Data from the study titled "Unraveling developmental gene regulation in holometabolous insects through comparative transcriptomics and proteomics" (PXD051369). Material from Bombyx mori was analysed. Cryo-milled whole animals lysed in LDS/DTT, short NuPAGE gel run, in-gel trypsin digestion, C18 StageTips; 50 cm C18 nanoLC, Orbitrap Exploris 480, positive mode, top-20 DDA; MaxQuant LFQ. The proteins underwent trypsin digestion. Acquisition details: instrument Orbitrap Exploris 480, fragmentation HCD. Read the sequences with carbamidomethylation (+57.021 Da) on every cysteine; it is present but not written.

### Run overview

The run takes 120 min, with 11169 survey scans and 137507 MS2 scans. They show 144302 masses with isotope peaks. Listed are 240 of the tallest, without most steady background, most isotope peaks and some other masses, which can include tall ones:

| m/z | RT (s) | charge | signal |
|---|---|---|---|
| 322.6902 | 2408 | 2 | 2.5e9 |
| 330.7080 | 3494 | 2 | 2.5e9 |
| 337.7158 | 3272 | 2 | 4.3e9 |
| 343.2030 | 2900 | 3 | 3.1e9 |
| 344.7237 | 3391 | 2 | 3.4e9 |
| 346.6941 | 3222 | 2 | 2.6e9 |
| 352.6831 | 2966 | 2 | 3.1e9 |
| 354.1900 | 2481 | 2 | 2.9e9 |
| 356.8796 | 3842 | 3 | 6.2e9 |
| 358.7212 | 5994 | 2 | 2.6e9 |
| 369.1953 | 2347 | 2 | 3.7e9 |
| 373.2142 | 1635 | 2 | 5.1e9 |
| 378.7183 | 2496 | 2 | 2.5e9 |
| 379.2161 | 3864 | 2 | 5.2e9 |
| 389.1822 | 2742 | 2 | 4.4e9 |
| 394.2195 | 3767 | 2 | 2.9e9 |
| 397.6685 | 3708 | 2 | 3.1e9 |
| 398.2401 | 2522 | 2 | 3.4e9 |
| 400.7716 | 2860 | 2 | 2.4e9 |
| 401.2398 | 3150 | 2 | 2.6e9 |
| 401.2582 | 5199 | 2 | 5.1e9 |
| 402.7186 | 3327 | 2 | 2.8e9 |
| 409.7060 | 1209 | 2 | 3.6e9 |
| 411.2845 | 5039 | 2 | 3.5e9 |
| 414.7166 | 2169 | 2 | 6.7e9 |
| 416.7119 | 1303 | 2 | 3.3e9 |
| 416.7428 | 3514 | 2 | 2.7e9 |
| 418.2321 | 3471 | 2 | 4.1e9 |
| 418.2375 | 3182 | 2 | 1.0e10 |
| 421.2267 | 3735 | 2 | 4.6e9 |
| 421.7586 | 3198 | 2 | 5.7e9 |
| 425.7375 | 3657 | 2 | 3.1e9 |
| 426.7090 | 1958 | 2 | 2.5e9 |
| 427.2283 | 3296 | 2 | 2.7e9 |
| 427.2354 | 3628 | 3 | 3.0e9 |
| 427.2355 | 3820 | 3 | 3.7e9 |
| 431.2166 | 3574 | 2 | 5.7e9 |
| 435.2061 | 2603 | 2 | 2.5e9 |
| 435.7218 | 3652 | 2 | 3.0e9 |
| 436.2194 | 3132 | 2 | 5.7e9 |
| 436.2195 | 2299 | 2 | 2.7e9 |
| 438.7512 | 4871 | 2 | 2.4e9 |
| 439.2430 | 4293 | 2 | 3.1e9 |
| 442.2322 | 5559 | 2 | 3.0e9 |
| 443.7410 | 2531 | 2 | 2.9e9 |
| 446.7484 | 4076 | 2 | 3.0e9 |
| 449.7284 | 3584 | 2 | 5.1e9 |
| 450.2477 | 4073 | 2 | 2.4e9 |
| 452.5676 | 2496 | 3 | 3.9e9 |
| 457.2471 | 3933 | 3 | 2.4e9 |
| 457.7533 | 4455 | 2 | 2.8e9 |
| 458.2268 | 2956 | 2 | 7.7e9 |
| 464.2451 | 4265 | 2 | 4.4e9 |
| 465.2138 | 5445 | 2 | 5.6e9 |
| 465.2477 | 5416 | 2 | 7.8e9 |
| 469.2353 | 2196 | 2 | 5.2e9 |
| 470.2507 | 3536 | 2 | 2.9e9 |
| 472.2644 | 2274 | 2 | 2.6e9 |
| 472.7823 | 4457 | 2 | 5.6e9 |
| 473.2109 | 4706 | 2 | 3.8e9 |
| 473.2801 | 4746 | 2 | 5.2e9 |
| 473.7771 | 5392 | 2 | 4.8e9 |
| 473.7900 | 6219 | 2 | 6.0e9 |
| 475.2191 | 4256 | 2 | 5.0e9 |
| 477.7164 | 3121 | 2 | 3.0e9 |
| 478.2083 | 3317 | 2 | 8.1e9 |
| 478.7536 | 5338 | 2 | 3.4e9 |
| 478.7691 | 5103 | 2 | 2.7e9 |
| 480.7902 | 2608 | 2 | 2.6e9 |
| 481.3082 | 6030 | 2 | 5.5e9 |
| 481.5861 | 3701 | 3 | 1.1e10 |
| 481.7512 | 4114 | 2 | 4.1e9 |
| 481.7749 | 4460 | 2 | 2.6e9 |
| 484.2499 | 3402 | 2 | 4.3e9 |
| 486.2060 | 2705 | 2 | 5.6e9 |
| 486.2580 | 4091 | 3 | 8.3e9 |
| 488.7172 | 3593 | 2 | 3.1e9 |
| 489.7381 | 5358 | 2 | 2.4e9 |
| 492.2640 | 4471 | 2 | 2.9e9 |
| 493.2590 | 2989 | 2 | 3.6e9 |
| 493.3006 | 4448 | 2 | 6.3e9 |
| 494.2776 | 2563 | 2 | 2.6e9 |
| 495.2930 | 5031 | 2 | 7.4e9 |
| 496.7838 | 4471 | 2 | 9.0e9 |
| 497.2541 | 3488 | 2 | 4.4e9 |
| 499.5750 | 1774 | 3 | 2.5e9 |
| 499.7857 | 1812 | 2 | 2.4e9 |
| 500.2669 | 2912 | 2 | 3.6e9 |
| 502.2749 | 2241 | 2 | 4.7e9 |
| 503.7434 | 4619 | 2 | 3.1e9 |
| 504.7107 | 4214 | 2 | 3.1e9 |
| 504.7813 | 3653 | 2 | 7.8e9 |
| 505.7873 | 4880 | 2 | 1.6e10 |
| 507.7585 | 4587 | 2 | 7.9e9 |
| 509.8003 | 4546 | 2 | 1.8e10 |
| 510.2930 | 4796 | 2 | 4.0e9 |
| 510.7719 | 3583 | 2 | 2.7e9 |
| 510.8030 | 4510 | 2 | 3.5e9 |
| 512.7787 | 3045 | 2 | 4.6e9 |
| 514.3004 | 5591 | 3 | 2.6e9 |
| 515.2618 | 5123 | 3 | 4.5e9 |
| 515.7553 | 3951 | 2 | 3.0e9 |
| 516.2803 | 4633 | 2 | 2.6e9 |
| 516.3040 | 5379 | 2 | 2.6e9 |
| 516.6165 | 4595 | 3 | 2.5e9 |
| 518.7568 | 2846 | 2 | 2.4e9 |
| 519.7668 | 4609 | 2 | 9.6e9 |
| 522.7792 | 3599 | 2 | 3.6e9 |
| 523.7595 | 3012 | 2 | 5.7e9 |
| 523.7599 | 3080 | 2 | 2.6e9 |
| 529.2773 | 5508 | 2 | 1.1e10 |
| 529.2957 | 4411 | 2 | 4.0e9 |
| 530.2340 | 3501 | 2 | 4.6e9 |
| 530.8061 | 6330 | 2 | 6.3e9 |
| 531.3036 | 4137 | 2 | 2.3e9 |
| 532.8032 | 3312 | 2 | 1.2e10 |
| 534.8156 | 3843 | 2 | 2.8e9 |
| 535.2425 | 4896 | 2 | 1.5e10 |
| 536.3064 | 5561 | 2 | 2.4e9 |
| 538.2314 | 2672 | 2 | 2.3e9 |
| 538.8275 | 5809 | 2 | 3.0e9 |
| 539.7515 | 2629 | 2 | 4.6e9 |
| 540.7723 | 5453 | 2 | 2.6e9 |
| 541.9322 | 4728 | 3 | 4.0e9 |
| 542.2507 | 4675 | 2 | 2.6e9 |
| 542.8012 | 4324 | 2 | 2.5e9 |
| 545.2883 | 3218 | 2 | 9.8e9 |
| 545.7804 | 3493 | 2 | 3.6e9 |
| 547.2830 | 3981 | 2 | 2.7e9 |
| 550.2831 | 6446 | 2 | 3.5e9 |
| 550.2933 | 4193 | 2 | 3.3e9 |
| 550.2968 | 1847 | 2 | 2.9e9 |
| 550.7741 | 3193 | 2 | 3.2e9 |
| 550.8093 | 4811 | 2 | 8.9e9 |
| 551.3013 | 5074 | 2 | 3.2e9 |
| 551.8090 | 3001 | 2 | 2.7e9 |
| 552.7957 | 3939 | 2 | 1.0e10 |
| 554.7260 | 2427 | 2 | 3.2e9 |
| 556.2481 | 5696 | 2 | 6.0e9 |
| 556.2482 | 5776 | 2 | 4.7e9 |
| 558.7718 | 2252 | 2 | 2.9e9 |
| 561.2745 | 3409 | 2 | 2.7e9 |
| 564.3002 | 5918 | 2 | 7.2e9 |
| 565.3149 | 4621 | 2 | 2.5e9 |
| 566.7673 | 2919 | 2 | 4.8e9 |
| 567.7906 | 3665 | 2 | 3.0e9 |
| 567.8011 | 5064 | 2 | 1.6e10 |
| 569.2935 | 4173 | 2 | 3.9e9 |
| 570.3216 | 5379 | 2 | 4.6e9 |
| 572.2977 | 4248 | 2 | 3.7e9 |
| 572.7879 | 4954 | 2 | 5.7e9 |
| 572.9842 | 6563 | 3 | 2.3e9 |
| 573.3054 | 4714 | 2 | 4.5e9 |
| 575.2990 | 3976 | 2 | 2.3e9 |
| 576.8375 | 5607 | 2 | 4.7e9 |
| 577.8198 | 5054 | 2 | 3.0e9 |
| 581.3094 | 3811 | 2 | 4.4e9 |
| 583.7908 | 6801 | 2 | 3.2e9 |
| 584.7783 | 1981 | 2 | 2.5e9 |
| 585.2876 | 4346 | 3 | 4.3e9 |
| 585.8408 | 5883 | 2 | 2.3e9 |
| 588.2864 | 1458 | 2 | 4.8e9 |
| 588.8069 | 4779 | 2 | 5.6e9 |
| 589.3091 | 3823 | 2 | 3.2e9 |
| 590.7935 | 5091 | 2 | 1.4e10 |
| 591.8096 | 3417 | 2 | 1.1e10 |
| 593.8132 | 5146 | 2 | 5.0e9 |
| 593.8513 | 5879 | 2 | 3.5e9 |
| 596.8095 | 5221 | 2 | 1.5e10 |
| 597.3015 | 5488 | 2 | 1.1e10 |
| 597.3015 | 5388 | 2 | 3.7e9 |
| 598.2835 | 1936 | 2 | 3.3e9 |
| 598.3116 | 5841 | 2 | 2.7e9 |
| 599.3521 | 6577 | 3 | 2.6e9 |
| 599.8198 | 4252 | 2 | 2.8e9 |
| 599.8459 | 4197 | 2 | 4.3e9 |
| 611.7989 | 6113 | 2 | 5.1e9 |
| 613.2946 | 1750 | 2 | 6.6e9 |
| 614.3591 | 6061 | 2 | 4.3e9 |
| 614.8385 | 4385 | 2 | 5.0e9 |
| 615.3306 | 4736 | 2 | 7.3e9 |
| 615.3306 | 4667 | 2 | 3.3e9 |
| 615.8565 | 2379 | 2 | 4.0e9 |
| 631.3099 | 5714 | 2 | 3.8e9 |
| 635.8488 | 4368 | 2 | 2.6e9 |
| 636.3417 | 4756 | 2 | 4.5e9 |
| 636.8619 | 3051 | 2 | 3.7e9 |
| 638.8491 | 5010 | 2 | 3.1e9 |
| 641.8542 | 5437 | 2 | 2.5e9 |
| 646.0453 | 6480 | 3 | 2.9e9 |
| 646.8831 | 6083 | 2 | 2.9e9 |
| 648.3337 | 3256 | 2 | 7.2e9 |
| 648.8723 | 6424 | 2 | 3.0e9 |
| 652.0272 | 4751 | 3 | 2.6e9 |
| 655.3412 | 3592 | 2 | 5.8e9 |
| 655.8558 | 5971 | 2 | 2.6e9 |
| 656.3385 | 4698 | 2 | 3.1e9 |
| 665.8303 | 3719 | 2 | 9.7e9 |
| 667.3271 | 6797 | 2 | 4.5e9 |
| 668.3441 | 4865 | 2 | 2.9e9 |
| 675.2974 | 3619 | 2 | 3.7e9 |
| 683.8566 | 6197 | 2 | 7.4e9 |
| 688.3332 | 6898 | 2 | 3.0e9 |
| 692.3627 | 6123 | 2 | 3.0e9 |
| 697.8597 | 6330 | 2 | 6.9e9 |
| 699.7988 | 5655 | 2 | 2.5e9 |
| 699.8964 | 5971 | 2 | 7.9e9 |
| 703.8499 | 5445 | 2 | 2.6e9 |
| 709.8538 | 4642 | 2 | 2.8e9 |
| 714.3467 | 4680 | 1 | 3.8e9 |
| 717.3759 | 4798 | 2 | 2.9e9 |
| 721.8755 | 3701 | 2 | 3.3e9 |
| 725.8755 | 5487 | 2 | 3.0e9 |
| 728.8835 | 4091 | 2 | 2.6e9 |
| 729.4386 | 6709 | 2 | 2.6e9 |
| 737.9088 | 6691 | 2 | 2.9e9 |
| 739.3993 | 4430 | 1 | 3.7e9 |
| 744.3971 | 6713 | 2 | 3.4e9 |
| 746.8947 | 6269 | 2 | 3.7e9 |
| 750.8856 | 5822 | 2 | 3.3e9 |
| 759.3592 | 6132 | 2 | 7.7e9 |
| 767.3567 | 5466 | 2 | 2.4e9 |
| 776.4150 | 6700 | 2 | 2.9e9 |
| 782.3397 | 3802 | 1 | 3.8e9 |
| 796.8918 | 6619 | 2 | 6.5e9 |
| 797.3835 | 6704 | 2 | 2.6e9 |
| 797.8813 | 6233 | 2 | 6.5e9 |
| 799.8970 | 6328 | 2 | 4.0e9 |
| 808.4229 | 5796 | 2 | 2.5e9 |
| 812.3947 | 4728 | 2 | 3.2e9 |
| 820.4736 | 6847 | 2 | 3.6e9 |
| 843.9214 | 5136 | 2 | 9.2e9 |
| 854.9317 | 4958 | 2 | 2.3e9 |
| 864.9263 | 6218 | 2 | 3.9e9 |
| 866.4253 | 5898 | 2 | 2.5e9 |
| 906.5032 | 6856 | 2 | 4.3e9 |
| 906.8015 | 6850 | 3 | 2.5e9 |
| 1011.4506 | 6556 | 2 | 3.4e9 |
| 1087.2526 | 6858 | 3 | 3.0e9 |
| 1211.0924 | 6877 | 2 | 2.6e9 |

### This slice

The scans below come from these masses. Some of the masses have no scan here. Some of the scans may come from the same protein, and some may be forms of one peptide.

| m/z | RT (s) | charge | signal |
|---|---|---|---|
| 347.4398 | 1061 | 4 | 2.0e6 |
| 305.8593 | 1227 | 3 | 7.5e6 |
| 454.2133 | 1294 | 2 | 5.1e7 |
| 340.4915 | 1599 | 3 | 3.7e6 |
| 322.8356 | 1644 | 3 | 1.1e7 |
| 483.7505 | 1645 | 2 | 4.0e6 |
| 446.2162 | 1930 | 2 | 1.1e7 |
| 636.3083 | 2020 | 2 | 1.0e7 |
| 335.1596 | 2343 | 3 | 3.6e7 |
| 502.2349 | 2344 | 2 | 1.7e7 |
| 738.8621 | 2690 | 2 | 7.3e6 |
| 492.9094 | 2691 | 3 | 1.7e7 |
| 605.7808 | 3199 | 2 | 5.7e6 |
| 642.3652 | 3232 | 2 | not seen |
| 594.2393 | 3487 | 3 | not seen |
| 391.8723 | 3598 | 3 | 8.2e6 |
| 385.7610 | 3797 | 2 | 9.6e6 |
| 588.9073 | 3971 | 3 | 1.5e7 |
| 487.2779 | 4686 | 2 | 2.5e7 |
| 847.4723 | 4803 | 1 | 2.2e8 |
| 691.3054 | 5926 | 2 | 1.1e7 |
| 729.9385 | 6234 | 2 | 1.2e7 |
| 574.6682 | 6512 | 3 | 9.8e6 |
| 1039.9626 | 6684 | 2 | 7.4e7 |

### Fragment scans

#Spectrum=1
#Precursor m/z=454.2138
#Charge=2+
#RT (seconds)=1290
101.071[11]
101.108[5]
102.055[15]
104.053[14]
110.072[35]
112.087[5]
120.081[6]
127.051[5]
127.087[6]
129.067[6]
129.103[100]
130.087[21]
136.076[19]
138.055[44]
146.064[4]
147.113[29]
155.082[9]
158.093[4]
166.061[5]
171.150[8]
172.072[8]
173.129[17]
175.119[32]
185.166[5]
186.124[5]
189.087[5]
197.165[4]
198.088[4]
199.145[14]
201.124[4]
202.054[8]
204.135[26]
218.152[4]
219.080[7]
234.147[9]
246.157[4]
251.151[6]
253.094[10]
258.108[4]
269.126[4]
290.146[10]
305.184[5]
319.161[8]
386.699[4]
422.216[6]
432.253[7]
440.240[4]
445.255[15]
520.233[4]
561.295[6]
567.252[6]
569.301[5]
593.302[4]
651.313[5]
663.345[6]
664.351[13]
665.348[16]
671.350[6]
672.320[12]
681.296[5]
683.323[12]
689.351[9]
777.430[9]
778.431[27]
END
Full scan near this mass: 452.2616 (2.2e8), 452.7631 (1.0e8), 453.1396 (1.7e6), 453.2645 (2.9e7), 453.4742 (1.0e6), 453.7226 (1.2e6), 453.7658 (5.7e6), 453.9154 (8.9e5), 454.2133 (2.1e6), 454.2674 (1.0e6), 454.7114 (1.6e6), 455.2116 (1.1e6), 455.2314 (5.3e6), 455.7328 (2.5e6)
Match: AM[+15.9949]QELDGK, 0.99
Protein: RRM domain-containing protein (A0A8R2LUC2)
What each peak is: 101.071 -> immonium Q | 101.108 -> immonium K | 102.055 -> immonium E | 104.053 -> immonium M | 129.103 -> y1-H2O | 130.087 -> y1-NH3 | 147.113 -> y1 | 155.082 -> b2-CH4SO | 186.124 -> y2-H2O | 204.135 -> y2 | 219.080 -> b2 | 319.161 -> y3 | 422.216 -> precursor-CH4SO^2 | 432.253 -> y4 | 561.295 -> y5 | 672.320 -> y6-NH3 | 689.351 -> y6

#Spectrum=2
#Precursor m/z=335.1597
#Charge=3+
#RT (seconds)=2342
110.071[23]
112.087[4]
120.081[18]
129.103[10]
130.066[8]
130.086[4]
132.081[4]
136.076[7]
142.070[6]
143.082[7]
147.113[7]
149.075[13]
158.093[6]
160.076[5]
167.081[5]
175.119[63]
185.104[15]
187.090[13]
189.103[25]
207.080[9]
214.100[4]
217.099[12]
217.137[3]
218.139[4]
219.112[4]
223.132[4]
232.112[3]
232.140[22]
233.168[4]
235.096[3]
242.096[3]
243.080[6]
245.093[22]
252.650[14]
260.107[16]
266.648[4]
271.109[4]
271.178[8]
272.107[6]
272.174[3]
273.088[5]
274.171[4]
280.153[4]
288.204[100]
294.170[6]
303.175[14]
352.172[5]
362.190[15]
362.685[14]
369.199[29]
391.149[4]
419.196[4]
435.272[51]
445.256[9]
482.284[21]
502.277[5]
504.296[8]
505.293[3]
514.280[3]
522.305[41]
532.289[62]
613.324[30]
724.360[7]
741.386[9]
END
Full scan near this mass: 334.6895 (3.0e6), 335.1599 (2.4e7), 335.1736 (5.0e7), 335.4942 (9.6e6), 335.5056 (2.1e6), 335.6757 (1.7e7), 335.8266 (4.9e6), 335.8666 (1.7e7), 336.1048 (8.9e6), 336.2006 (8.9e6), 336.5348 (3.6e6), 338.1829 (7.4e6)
Match: MMQMIHGR, 0.99
Protein: RRM domain-containing protein (A0A8R2LUC2)
What each peak is: 110.071 -> immonium H | 112.087 -> immonium R-NH3 | 158.093 -> y1-NH3 | 175.119 -> y1 | 185.104 -> y3^2 | 232.140 -> y2 | 235.096 -> a2 | 352.172 -> y3-NH3 | 362.685 -> y6-NH3^2 | 369.199 -> y3 | 391.149 -> b3 | 482.284 -> y4 | 613.324 -> y5 | 724.360 -> y6-NH3 | 741.386 -> y6

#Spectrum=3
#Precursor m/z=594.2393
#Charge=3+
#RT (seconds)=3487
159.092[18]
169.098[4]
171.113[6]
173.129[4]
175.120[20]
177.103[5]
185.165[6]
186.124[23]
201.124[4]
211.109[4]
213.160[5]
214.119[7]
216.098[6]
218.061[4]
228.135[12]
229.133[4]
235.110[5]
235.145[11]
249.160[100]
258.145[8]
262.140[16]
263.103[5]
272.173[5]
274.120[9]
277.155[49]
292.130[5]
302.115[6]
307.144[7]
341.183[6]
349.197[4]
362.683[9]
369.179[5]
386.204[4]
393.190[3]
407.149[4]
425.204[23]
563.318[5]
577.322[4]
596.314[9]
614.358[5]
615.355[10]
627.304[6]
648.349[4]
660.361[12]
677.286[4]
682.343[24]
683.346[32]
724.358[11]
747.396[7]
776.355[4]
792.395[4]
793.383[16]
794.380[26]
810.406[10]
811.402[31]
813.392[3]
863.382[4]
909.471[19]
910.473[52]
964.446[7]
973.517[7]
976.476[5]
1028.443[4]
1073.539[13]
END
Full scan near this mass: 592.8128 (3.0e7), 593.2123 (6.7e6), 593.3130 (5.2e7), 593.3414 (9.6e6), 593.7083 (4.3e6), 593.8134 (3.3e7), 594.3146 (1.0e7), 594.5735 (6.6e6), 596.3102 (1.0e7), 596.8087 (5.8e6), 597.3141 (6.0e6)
Match: SGFDWCGCSPPHAM[+15.9949]R, 0.99
Protein: RRM domain-containing protein (A0A8R2LUC2)
What each peak is: 159.092 -> immonium W | 175.120 -> y1 | 274.120 -> b3-H2O | 292.130 -> b3 | 362.683 -> y6^2 | 393.190 -> y3 | 627.304 -> y5 | 660.361 -> y6-CH4SO | 724.358 -> y6 | 747.396 -> y7-CH4SO | 793.383 -> y7-H2O | 964.446 -> y9-CH4SO | 1028.443 -> y9
Probably co-isolated: LYVQSGIYDK, charge 2, m/z 593.32; its peaks: 262.140 -> y2 | 277.155 -> b2 | 425.204 -> y3 | 682.343 -> y6 | 810.406 -> y7 | 909.471 -> y8

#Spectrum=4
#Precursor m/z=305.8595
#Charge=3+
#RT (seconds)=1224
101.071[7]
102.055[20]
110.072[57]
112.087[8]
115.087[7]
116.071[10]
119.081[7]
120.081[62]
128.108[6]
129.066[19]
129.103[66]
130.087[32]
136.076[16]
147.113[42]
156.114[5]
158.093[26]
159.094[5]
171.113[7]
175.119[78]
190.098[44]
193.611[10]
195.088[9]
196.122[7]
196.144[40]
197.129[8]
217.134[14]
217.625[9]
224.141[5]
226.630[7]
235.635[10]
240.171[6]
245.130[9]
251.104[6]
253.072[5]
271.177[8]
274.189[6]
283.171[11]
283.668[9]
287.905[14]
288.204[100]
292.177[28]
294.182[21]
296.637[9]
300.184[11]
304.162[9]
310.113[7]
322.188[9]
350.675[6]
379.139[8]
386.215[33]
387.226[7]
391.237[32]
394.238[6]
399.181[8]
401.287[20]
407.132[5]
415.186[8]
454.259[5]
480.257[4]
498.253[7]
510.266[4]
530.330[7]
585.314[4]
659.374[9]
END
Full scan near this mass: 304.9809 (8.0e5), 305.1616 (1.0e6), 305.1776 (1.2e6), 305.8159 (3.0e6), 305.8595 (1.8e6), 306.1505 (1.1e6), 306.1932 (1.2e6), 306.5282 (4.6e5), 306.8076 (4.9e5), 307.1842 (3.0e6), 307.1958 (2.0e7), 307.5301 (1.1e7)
Match: KKEEILR, 0.99
Protein: RRM domain-containing protein (A0A8R2LUC2)
What each peak is: 102.055 -> immonium E | 112.087 -> immonium R-NH3 | 129.103 -> b2^2 | 158.093 -> y1-NH3 | 159.094 -> y1-NH3 13C | 175.119 -> y1 | 240.171 -> b2-NH3 | 271.177 -> y2-NH3 | 288.204 -> y2 | 300.184 -> precursor-NH3^3 | 394.238 -> y6^2 | 401.287 -> y3 | 498.253 -> b4-NH3 | 530.330 -> y4 | 659.374 -> y5

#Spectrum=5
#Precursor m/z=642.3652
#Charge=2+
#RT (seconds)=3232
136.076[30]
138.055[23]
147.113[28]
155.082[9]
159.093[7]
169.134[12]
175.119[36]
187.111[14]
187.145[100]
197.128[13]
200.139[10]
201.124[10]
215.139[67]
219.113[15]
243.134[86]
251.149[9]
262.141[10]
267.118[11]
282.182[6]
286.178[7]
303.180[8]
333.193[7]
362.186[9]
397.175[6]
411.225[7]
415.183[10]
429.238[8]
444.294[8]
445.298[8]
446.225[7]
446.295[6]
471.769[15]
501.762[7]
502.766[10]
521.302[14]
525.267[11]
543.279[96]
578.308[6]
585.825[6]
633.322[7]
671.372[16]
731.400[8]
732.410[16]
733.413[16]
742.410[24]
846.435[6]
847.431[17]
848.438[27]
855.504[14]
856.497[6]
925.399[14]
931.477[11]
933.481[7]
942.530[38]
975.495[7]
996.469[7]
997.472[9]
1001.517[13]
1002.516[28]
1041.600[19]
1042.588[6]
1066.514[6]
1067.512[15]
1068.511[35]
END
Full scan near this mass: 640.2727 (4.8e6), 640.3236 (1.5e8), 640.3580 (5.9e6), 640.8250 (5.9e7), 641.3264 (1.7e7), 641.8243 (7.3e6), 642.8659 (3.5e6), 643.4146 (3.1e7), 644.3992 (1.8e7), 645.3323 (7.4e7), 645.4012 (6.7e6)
Match: LEVSLAKPPSDK, 0.99
Protein: RRM domain-containing protein (A0A8R2LUC2)
What each peak is: 147.113 -> y1 | 200.139 -> int. AK | 201.124 -> int. SL | 215.139 -> a2 | 243.134 -> b2 | 262.141 -> y2 | 397.175 -> int. PPSD | 411.225 -> b4-H2O | 429.238 -> b4 | 446.225 -> y4 | 471.769 -> y9^2 | 521.302 -> y10^2 | 525.267 -> y5-H2O | 543.279 -> y5 | 585.825 -> y11^2 | 671.372 -> y6 | 742.410 -> y7 | 855.504 -> y8 | 942.530 -> y9 | 1041.600 -> y10

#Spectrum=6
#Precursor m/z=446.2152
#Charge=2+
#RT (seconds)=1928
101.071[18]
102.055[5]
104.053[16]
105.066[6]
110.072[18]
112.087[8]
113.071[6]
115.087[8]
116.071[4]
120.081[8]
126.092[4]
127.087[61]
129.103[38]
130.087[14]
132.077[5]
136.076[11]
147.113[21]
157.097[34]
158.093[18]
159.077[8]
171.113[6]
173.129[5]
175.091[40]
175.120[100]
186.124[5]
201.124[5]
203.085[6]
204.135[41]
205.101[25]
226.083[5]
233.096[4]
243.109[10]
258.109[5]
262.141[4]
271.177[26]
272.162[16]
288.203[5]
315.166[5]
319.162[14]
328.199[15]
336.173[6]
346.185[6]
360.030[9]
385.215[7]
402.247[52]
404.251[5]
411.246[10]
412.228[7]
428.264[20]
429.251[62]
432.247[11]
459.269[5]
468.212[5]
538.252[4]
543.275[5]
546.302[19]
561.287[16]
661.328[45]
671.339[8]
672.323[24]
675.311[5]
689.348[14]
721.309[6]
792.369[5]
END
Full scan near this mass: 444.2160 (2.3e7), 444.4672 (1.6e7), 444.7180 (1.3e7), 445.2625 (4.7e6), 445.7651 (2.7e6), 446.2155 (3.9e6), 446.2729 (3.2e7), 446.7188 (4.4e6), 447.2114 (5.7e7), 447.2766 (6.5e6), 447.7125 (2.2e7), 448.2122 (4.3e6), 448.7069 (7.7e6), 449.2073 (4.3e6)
Relative to scan 1, this peptide measures about 16.00 Da lighter. Recurring here: scan 1's y1, y2, y3, y4, y5 and y6. Shifted by that mass: scan 1's b2 to 203.085.
Match: AMQELDGK, 0.99
Protein: RRM domain-containing protein (A0A8R2LUC2)
What each peak is: 101.071 -> immonium Q | 102.055 -> immonium E | 104.053 -> immonium M | 129.103 -> y1-H2O | 130.087 -> y1-NH3 | 147.113 -> y1 | 175.091 -> a2 | 186.124 -> y2-H2O | 203.085 -> b2 | 204.135 -> y2 | 319.162 -> y3 | 336.173 -> y6-H2O^2 | 432.247 -> y4 | 543.275 -> y5-H2O | 561.287 -> y5 | 671.339 -> y6-H2O | 672.323 -> y6-NH3 | 689.348 -> y6

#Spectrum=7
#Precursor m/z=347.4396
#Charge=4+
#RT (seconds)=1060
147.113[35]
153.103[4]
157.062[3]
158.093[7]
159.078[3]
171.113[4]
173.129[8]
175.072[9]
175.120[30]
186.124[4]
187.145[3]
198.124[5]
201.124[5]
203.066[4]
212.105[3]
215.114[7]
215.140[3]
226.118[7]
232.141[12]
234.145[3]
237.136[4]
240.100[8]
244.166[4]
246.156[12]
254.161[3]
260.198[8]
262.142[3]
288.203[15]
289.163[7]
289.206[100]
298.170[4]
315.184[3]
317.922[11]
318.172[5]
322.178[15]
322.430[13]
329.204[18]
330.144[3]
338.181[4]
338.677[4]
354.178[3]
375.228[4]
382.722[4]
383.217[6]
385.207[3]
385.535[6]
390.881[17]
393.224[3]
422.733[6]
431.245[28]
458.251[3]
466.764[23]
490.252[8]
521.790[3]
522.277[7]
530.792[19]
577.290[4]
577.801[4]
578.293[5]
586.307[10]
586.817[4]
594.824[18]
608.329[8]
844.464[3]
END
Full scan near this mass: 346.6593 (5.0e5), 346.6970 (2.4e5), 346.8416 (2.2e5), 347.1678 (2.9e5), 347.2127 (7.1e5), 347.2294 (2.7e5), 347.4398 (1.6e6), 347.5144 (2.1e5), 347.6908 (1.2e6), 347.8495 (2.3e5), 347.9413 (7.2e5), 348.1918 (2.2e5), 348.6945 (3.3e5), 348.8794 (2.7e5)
Match: TPQQAPRPQHAR, 0.99
Protein: RRM domain-containing protein (A0A8R2LUC2)
What each peak is: 158.093 -> y1-NH3 | 171.113 -> a2 | 175.120 -> y1 | 246.156 -> y2 | 322.178 -> y11^4 | 322.430 -> y11^4 13C | 354.178 -> int. PQQ | 382.722 -> y6^2 | 383.217 -> y3 | 422.733 -> y7-NH3^2 | 431.245 -> y7^2 | 458.251 -> y8-NH3^2 | 466.764 -> y8^2 | 522.277 -> y9-NH3^2 | 530.792 -> y9^2 | 586.307 -> y10-NH3^2 | 594.824 -> y10^2 | 608.329 -> y5 | 844.464 -> y7-NH3

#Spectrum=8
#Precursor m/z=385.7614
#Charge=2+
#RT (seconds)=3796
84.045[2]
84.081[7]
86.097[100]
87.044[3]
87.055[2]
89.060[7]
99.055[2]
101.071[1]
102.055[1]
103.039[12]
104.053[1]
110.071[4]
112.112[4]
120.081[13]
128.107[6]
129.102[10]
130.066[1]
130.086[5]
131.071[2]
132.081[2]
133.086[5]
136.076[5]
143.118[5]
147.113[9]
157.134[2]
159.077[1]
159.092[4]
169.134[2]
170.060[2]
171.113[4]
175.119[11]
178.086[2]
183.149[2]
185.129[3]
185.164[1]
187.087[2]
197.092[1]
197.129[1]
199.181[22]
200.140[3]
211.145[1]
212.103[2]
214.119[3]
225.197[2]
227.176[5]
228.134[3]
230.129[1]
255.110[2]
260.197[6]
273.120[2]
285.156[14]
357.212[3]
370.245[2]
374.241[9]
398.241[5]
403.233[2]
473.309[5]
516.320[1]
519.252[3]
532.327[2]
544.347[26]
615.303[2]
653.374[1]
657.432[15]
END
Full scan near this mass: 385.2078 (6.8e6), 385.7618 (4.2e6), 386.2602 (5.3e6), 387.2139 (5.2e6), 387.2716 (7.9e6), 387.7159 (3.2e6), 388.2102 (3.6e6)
Match: ILAVNLK, 0.95
Protein: Alpha-methylacyl-CoA racemase (A0A8R2AKG7)
What each peak is: 84.081 -> immonium K-NH3 | 86.097 -> immonium L/I | 87.055 -> immonium N | 129.102 -> y1-H2O | 130.086 -> y1-NH3 | 143.118 -> int. AV-CO | 147.113 -> y1 | 157.134 -> int. LA-CO | 171.113 -> int. AV | 185.129 -> int. LA | 199.181 -> a2 | 200.140 -> int. NL-CO | 214.119 -> int. VN | 227.176 -> b2 | 228.134 -> int. NL | 260.197 -> y2 | 285.156 -> int. AVN | 357.212 -> y3-NH3 | 374.241 -> y3 | 398.241 -> int. LAVN | 473.309 -> y4 | 544.347 -> y5 | 657.432 -> y6

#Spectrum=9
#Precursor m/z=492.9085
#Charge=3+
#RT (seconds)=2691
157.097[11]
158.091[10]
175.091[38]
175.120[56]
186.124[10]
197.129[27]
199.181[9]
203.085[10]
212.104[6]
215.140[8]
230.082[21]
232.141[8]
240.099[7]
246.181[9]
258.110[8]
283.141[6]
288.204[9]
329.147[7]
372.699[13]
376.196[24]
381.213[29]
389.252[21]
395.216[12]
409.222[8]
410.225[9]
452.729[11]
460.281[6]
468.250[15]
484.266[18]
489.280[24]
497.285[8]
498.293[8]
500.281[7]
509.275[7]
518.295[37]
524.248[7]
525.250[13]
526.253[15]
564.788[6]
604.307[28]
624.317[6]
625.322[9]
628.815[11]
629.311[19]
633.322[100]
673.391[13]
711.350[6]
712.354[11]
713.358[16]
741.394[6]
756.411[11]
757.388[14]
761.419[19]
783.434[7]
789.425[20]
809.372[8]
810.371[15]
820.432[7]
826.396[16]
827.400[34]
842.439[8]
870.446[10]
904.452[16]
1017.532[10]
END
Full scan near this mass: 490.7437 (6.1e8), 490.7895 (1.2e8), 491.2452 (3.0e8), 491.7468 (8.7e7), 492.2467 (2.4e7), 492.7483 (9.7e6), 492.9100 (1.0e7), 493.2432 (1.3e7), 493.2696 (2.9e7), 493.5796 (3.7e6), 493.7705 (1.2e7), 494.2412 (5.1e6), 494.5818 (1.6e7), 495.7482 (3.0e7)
Against scan 6, the neutral mass is about 585.29 Da heavier. The peaks in common include that scan's b2. Moved by the same mass: scan 6's y2 to 789.425 (y8 here), y3 to 904.452 (y9 here), y4 to 1017.532 (y10 here).
Match: AMQELDGKDLGGSR, 0.99
Protein: RRM domain-containing protein (A0A8R2LUC2)
What each peak is: 158.091 -> y1-NH3 | 175.091 -> a2 | 175.120 -> y1 | 203.085 -> b2 | 376.196 -> y4 | 395.216 -> y8^2 | 452.729 -> y9^2 | 489.280 -> y5 | 509.275 -> y10^2 | 564.788 -> y11-H2O^2 | 604.307 -> y6 | 628.815 -> y12-H2O^2 | 629.311 -> y12-NH3^2 | 789.425 -> y8 | 904.452 -> y9 | 1017.532 -> y10

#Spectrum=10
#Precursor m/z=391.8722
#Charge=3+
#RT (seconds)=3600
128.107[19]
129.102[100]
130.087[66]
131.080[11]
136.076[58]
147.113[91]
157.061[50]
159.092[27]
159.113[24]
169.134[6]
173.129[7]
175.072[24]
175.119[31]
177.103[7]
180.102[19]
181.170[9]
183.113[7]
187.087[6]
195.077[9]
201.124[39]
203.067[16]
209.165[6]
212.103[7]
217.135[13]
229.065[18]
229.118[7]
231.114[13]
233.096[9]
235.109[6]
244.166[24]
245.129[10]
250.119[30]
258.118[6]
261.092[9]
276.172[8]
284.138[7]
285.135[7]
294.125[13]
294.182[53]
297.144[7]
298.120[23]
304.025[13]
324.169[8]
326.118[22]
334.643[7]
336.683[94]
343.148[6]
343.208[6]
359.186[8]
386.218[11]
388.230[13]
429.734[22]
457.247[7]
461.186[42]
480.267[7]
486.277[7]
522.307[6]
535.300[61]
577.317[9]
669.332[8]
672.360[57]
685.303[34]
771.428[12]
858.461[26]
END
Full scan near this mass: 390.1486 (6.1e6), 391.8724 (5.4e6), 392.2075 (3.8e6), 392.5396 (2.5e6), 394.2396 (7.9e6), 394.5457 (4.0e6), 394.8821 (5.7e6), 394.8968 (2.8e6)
Match: SDISVHFNVR, 0.99
Protein: Galectin (A0A8R2AP61)
What each peak is: 175.072 -> a2 | 175.119 -> y1 | 203.067 -> b2 | 324.169 -> int. SVH | 336.683 -> y5^2 | 386.218 -> y6^2 | 388.230 -> y3 | 429.734 -> y7^2 | 486.277 -> y8^2 | 535.300 -> y4 | 672.360 -> y5 | 771.428 -> y6 | 858.461 -> y7

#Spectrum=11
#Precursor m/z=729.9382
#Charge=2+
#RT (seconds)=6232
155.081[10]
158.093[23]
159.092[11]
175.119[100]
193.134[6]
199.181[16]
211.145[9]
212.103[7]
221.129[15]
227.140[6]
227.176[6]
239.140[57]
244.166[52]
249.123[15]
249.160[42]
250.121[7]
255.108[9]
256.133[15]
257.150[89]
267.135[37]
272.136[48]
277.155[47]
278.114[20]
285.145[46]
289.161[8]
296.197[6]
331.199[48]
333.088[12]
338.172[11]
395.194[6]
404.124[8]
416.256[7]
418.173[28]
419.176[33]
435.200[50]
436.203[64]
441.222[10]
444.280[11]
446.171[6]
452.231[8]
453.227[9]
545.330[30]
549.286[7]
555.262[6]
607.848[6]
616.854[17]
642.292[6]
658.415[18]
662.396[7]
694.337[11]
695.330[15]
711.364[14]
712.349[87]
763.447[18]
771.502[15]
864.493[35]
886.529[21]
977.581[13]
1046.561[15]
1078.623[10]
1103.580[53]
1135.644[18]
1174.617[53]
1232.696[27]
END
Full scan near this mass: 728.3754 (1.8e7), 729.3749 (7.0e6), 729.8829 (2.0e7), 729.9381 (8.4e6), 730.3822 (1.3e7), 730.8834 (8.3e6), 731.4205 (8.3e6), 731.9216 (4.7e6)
Match: LIPGTLTTFQIVR, 0.99
Protein: Galectin (A0A8R2AP61)
What each peak is: 158.093 -> y1-NH3 | 175.119 -> y1 | 199.181 -> a2 | 227.176 -> b2 | 607.848 -> y11-H2O^2 | 616.854 -> y11^2 | 662.396 -> y5 | 763.447 -> y6 | 864.493 -> y7 | 977.581 -> y8 | 1078.623 -> y9 | 1135.644 -> y10 | 1232.696 -> y11

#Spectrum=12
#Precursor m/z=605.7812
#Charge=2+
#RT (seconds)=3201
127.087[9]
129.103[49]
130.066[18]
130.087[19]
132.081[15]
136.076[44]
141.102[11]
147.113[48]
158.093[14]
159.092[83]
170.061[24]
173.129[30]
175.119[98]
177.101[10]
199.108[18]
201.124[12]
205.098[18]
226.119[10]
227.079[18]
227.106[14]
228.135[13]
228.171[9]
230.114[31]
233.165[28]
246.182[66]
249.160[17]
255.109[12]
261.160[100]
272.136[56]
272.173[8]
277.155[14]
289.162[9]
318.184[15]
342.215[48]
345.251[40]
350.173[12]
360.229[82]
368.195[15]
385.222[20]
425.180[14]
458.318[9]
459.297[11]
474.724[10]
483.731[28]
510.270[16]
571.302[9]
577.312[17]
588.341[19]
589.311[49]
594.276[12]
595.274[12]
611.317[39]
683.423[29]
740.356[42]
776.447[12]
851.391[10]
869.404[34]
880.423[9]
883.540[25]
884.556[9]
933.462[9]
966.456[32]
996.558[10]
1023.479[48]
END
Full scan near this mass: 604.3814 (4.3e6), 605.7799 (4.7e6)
Match: WGPEETTAYR via the M+1 peak, 0.99
Protein: Galectin (A0A8R2AP61)
What each peak is: 136.076 -> immonium Y | 158.093 -> y1-NH3 | 159.092 -> immonium W | 175.119 -> y1 | 474.724 -> y8-H2O^2 | 483.731 -> y8^2 | 510.270 -> y4 | 611.317 -> y5 | 740.356 -> y6 | 851.391 -> y7-H2O | 869.404 -> y7 | 966.456 -> y8 | 1023.479 -> y9

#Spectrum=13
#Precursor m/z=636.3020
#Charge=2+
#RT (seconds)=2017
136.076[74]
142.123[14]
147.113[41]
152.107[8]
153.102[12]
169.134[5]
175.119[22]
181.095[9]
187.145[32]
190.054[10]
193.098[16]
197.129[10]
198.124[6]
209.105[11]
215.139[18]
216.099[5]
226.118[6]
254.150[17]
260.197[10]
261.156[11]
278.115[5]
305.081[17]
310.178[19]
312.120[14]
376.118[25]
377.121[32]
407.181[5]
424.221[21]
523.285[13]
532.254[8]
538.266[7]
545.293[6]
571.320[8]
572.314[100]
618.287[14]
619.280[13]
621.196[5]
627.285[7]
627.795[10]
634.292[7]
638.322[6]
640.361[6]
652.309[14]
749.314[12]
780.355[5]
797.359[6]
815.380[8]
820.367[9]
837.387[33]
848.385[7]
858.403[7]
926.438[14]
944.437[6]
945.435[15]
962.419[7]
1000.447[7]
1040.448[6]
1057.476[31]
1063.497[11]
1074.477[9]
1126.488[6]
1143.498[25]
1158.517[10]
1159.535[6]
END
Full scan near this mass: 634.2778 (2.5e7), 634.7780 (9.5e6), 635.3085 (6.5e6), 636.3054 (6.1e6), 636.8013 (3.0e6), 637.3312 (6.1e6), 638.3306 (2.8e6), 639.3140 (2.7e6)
Match: LTGYGQNNYNK, 0.90
Protein: Alpha-methylacyl-CoA racemase (A0A8R2AKG7)
What each peak is: 136.076 -> immonium Y | 147.113 -> y1 | 187.145 -> a2 | 197.129 -> b2-H2O | 215.139 -> b2 | 254.150 -> b3-H2O | 261.156 -> y2 | 278.115 -> int. GYG | 424.221 -> y3 | 538.266 -> y4 | 627.795 -> precursor-NH3^2 | 652.309 -> y5 | 780.355 -> y6 | 820.367 -> y7-NH3 | 837.387 -> y7 | 848.385 -> b8 | 1000.447 -> y8 | 1040.448 -> y9-NH3 | 1057.476 -> y9 | 1158.517 -> y10

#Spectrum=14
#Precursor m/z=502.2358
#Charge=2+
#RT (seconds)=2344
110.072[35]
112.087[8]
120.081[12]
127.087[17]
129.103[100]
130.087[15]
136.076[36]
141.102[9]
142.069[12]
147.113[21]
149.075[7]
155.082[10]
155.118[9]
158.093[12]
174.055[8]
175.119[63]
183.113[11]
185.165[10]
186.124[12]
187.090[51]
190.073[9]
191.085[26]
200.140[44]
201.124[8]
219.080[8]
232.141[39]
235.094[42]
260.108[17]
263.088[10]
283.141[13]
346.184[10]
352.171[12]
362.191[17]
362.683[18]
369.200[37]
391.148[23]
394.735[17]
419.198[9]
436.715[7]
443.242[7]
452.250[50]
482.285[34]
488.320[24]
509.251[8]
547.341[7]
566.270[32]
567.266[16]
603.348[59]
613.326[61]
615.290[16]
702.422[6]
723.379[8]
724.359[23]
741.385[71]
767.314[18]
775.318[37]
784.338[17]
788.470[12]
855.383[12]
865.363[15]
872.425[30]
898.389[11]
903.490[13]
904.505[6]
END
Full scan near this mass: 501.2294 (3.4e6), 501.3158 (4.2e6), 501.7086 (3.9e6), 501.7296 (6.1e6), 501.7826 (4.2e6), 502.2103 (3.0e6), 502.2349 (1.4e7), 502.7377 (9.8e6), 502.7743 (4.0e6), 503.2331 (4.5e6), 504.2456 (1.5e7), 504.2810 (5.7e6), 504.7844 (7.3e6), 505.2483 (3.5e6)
The same neutral mass as scan 2, in a different charge state and at about the same time. The peaks in common include that scan's b3, y1, y2, y3, y4, y5 and y6.
Match: MMQMIHGR, 0.99
Protein: RRM domain-containing protein (A0A8R2LUC2)
What each peak is: 110.072 -> immonium H | 112.087 -> immonium R-NH3 | 158.093 -> y1-NH3 | 175.119 -> y1 | 232.141 -> y2 | 235.094 -> a2 | 263.088 -> b2 | 352.171 -> y3-NH3 | 362.683 -> y6-NH3^2 | 369.200 -> y3 | 391.148 -> b3 | 436.715 -> y7^2 | 482.285 -> y4 | 613.326 -> y5 | 724.359 -> y6-NH3 | 741.385 -> y6 | 872.425 -> y7

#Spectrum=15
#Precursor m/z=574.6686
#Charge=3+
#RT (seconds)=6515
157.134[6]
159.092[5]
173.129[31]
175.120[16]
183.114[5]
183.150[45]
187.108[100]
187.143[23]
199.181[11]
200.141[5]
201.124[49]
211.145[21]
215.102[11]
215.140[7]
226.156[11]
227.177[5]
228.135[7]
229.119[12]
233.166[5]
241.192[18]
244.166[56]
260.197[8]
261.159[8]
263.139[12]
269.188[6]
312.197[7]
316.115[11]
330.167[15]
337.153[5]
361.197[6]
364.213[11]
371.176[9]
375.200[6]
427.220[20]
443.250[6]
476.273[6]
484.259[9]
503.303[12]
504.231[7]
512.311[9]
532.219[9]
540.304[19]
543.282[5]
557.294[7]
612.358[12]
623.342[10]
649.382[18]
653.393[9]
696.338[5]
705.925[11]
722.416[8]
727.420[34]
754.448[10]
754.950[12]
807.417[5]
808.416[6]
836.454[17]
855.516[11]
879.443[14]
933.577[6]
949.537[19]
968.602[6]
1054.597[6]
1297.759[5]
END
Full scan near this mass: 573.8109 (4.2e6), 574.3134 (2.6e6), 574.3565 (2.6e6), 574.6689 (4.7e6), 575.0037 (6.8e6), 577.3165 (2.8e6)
Match: DVPITDLIKPICIPK, 0.99
Protein: CLIP domain-containing serine protease (692435, A0A8R2G7X5)
What each peak is: 187.108 -> a2 | 215.102 -> b2 | 226.156 -> y2-H2O | 244.166 -> y2 | 330.167 -> int. ITD | 364.213 -> y6^2 | 371.176 -> int. PIC | 427.220 -> int. PITD | 443.250 -> int. ITDL | 484.259 -> int. PICI | 503.303 -> y13^3 | 540.304 -> int. PITDL | 649.382 -> y11^2 | 653.393 -> int. PITDLI | 705.925 -> y12^2 | 727.420 -> y6 | 754.448 -> y13^2 | 754.950 -> y13^2 13C | 855.516 -> y7 | 968.602 -> y8 | 1297.759 -> y11

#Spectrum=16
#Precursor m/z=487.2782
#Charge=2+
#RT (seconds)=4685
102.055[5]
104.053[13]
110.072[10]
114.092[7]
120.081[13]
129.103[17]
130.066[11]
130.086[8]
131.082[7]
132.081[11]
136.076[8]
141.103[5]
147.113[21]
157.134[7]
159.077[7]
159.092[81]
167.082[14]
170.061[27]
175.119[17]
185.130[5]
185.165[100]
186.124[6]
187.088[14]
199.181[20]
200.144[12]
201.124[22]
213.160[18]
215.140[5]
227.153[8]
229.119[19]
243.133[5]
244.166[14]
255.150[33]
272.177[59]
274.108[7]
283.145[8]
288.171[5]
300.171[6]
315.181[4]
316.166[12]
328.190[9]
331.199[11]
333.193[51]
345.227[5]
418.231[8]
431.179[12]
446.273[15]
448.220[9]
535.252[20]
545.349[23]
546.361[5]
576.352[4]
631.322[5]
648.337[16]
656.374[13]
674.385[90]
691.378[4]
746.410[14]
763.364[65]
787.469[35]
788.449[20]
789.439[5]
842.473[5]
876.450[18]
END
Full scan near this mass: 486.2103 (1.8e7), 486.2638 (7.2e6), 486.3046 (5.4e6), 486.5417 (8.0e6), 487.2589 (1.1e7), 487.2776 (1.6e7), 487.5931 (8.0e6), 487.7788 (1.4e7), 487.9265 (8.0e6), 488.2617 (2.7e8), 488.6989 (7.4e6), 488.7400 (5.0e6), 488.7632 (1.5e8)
Match: WIEVTGIR, 0.99
Protein: Galectin (A0A8R2AP61)
What each peak is: 102.055 -> immonium E | 159.092 -> immonium W | 175.119 -> y1 | 272.177 -> a2 | 300.171 -> b2 | 345.227 -> y3 | 446.273 -> y4 | 545.349 -> y5 | 656.374 -> y6-H2O | 674.385 -> y6 | 787.469 -> y7

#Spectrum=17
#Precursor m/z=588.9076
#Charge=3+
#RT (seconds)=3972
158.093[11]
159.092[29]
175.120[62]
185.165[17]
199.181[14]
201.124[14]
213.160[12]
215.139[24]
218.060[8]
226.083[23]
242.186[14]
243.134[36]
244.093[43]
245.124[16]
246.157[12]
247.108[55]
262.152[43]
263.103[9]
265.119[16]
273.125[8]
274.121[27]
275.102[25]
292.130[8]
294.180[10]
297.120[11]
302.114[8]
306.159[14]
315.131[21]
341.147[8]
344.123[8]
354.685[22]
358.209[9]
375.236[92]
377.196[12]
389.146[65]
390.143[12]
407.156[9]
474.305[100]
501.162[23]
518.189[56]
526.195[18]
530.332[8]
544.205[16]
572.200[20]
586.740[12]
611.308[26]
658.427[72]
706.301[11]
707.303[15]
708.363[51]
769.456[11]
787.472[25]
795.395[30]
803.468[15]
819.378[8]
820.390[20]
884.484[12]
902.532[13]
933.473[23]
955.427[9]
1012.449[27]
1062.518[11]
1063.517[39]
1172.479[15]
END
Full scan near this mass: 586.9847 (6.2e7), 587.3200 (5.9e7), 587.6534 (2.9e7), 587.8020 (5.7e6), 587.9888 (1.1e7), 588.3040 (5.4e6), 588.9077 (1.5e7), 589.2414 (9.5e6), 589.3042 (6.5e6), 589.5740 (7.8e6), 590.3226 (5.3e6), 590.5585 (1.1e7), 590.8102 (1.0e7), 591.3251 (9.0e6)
Against scan 3, the neutral mass is about 16.00 Da lighter. Recurring here: that scan's b3 and y1. Shifted by that mass, divided by the ion's charge: scan 3's y3 to 377.196, y5 to 611.308, y6 to 708.363, y6^2 to 354.685, y9 to 1012.449.
Match: SGFDWCGCSPPHAMR, 0.99
Protein: RRM domain-containing protein (A0A8R2LUC2)
What each peak is: 158.093 -> y1-NH3 | 159.092 -> immonium W | 175.120 -> y1 | 274.121 -> b3-H2O | 292.130 -> b3 | 306.159 -> y2 | 354.685 -> y6^2 | 377.196 -> y3 | 389.146 -> b4-H2O | 407.156 -> b4 | 586.740 -> y10^2 | 611.308 -> y5 | 708.363 -> y6 | 795.395 -> y7 | 955.427 -> y8 | 1012.449 -> y9 | 1172.479 -> y10

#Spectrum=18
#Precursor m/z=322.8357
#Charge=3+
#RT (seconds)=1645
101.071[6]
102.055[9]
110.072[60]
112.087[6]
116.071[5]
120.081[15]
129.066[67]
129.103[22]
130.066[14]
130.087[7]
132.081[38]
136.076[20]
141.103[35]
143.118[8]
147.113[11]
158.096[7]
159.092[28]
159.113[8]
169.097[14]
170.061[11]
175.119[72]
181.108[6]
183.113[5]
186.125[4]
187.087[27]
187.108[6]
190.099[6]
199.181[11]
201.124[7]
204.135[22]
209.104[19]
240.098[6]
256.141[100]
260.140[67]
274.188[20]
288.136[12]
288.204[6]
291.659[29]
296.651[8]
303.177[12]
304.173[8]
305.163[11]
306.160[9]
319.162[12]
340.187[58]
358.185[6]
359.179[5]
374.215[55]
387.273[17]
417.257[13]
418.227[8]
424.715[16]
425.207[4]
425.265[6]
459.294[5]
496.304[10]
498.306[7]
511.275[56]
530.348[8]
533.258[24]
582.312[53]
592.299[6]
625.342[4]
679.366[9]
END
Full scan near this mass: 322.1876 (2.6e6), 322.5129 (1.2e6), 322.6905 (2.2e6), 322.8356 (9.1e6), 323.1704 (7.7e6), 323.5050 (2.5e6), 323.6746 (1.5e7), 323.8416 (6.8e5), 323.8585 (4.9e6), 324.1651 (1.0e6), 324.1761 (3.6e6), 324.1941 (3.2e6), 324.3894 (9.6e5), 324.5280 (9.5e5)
Match: TWPAHAQR, 0.99
Protein: RRM domain-containing protein (A0A8R2LUC2)
What each peak is: 101.071 -> immonium Q | 110.072 -> immonium H | 112.087 -> immonium R-NH3 | 141.103 -> int. PA-CO | 159.092 -> immonium W | 169.097 -> int. PA | 175.119 -> y1 | 181.108 -> int. AH-CO | 209.104 -> int. AH | 256.141 -> y4^2 | 260.140 -> a2 | 288.136 -> b2 | 291.659 -> y5^2 | 303.177 -> y2 | 306.160 -> int. PAH | 340.187 -> y6^2 | 374.215 -> y3 | 424.715 -> y7-NH3^2 | 511.275 -> y4 | 582.312 -> y5 | 679.366 -> y6

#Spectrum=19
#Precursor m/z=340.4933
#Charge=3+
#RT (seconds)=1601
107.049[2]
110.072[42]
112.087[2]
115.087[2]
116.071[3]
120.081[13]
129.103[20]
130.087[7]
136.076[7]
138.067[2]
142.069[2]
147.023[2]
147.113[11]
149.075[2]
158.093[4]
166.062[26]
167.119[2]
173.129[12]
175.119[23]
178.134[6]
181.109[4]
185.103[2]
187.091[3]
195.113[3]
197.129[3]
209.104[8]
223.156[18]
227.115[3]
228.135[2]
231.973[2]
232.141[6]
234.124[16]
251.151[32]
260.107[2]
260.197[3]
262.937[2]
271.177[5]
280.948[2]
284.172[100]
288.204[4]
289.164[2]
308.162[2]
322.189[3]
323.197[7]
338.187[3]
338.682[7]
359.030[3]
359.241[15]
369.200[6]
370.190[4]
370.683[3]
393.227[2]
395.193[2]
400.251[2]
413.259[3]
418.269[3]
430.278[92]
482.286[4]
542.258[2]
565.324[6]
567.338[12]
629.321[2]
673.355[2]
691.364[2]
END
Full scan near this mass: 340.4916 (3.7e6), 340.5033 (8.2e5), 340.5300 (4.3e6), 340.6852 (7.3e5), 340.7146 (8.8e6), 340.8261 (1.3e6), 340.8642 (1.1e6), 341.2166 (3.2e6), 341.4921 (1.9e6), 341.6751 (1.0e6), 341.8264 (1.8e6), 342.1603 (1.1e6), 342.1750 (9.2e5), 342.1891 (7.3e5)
Against scan 2, this peptide measures about 16.00 Da heavier. Recurring here: that scan's y1, y2, y3, y3^2 and y4. Moved by the same mass: that scan's y5 to 629.321.
Match: MMQM[+15.9949]IHGR, 0.90
Protein: RRM domain-containing protein (A0A8R2LUC2)
What each peak is: 110.072 -> immonium H | 112.087 -> immonium R-NH3 | 158.093 -> y1-NH3 | 175.119 -> y1 | 185.103 -> y3^2 | 232.141 -> y2 | 369.200 -> y3 | 370.683 -> y6-NH3^2 | 482.286 -> y4 | 565.324 -> y5-CH4SO | 629.321 -> y5

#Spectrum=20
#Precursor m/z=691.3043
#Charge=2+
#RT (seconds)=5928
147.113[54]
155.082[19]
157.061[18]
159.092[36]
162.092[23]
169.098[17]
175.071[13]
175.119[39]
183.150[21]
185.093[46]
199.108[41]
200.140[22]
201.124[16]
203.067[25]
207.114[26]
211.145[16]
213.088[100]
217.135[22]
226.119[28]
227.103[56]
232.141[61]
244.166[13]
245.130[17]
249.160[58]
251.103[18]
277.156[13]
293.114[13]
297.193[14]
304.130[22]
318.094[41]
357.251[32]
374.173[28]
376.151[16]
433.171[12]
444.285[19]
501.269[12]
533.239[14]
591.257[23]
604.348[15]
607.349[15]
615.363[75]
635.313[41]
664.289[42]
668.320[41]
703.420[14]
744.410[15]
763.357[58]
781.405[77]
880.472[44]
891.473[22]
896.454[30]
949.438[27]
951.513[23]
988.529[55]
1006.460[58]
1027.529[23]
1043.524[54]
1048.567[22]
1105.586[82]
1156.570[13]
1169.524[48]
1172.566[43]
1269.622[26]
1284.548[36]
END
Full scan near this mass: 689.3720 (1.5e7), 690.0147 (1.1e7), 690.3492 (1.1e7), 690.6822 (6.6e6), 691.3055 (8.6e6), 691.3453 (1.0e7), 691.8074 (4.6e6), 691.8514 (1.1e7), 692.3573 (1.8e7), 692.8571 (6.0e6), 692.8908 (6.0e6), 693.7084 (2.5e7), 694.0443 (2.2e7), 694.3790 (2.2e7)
Match: PDYGWVMWDGR, 0.99
Protein: RRM domain-containing protein (A0A8R2LUC2)
What each peak is: 159.092 -> immonium W | 175.119 -> y1 | 185.093 -> a2 | 213.088 -> b2 | 232.141 -> y2 | 376.151 -> b3 | 433.171 -> b4 | 664.289 -> y5 | 763.357 -> y6 | 949.438 -> y7 | 1006.460 -> y8 | 1169.524 -> y9 | 1284.548 -> y10

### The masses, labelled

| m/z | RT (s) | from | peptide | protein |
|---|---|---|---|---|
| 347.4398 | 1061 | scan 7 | TPQQAPRPQHAR | RRM domain-containing protein (A0A8R2LUC2) |
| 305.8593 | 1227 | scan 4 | KKEEILR | RRM domain-containing protein (A0A8R2LUC2) |
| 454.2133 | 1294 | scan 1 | AM[+15.9949]QELDGK | RRM domain-containing protein (A0A8R2LUC2) |
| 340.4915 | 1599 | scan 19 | MMQM[+15.9949]IHGR | RRM domain-containing protein (A0A8R2LUC2) |
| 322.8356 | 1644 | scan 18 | TWPAHAQR | RRM domain-containing protein (A0A8R2LUC2) |
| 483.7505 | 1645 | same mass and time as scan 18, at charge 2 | TWPAHAQR | RRM domain-containing protein (A0A8R2LUC2) |
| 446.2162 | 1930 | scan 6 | AMQELDGK | RRM domain-containing protein (A0A8R2LUC2) |
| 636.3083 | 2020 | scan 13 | LTGYGQNNYNK | Alpha-methylacyl-CoA racemase (A0A8R2AKG7) |
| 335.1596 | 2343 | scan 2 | MMQMIHGR | RRM domain-containing protein (A0A8R2LUC2) |
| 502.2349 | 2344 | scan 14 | MMQMIHGR | RRM domain-containing protein (A0A8R2LUC2) |
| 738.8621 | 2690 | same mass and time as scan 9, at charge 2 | AMQELDGKDLGGSR | RRM domain-containing protein (A0A8R2LUC2) |
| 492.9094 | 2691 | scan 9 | AMQELDGKDLGGSR | RRM domain-containing protein (A0A8R2LUC2) |
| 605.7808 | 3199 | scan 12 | WGPEETTAYR via the M+1 peak | Galectin (A0A8R2AP61) |
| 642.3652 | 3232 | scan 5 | LEVSLAKPPSDK | RRM domain-containing protein (A0A8R2LUC2) |
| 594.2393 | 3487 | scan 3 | SGFDWCGCSPPHAM[+15.9949]R | RRM domain-containing protein (A0A8R2LUC2) |
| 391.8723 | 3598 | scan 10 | SDISVHFNVR | Galectin (A0A8R2AP61) |
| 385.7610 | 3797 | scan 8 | ILAVNLK | Alpha-methylacyl-CoA racemase (A0A8R2AKG7) |
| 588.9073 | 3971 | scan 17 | SGFDWCGCSPPHAMR | RRM domain-containing protein (A0A8R2LUC2) |
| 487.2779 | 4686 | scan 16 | WIEVTGIR | Galectin (A0A8R2AP61) |
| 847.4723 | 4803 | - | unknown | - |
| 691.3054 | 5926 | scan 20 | PDYGWVMWDGR | RRM domain-containing protein (A0A8R2LUC2) |
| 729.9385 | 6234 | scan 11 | LIPGTLTTFQIVR | Galectin (A0A8R2AP61) |
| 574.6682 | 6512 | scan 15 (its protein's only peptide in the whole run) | DVPITDLIKPICIPK | CLIP domain-containing serine protease (A0A8R2G7X5) (rests on one peptide) |
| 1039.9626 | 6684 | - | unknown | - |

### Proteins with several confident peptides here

- Scans 1, 2, 3, 4, 5, 6, 7, 9, 14, 17, 18, 19 and 20: 9 peptides of RRM domain-containing protein (A0A8R2LUC2). These scans cover residues 391-416, 418-424, 430-452, 455-477 and 497-504 of its 588 residues.
- Scans 8 and 13: 2 peptides of Alpha-methylacyl-CoA racemase (A0A8R2AKG7). These scans cover residues 51-57 and 106-116 of its 378 residues.
- Scans 10, 11, 12 and 16: 4 peptides of Galectin (A0A8R2AP61). These scans cover residues 88-97, 113-122, 167-174 and 299-311 of its 363 residues.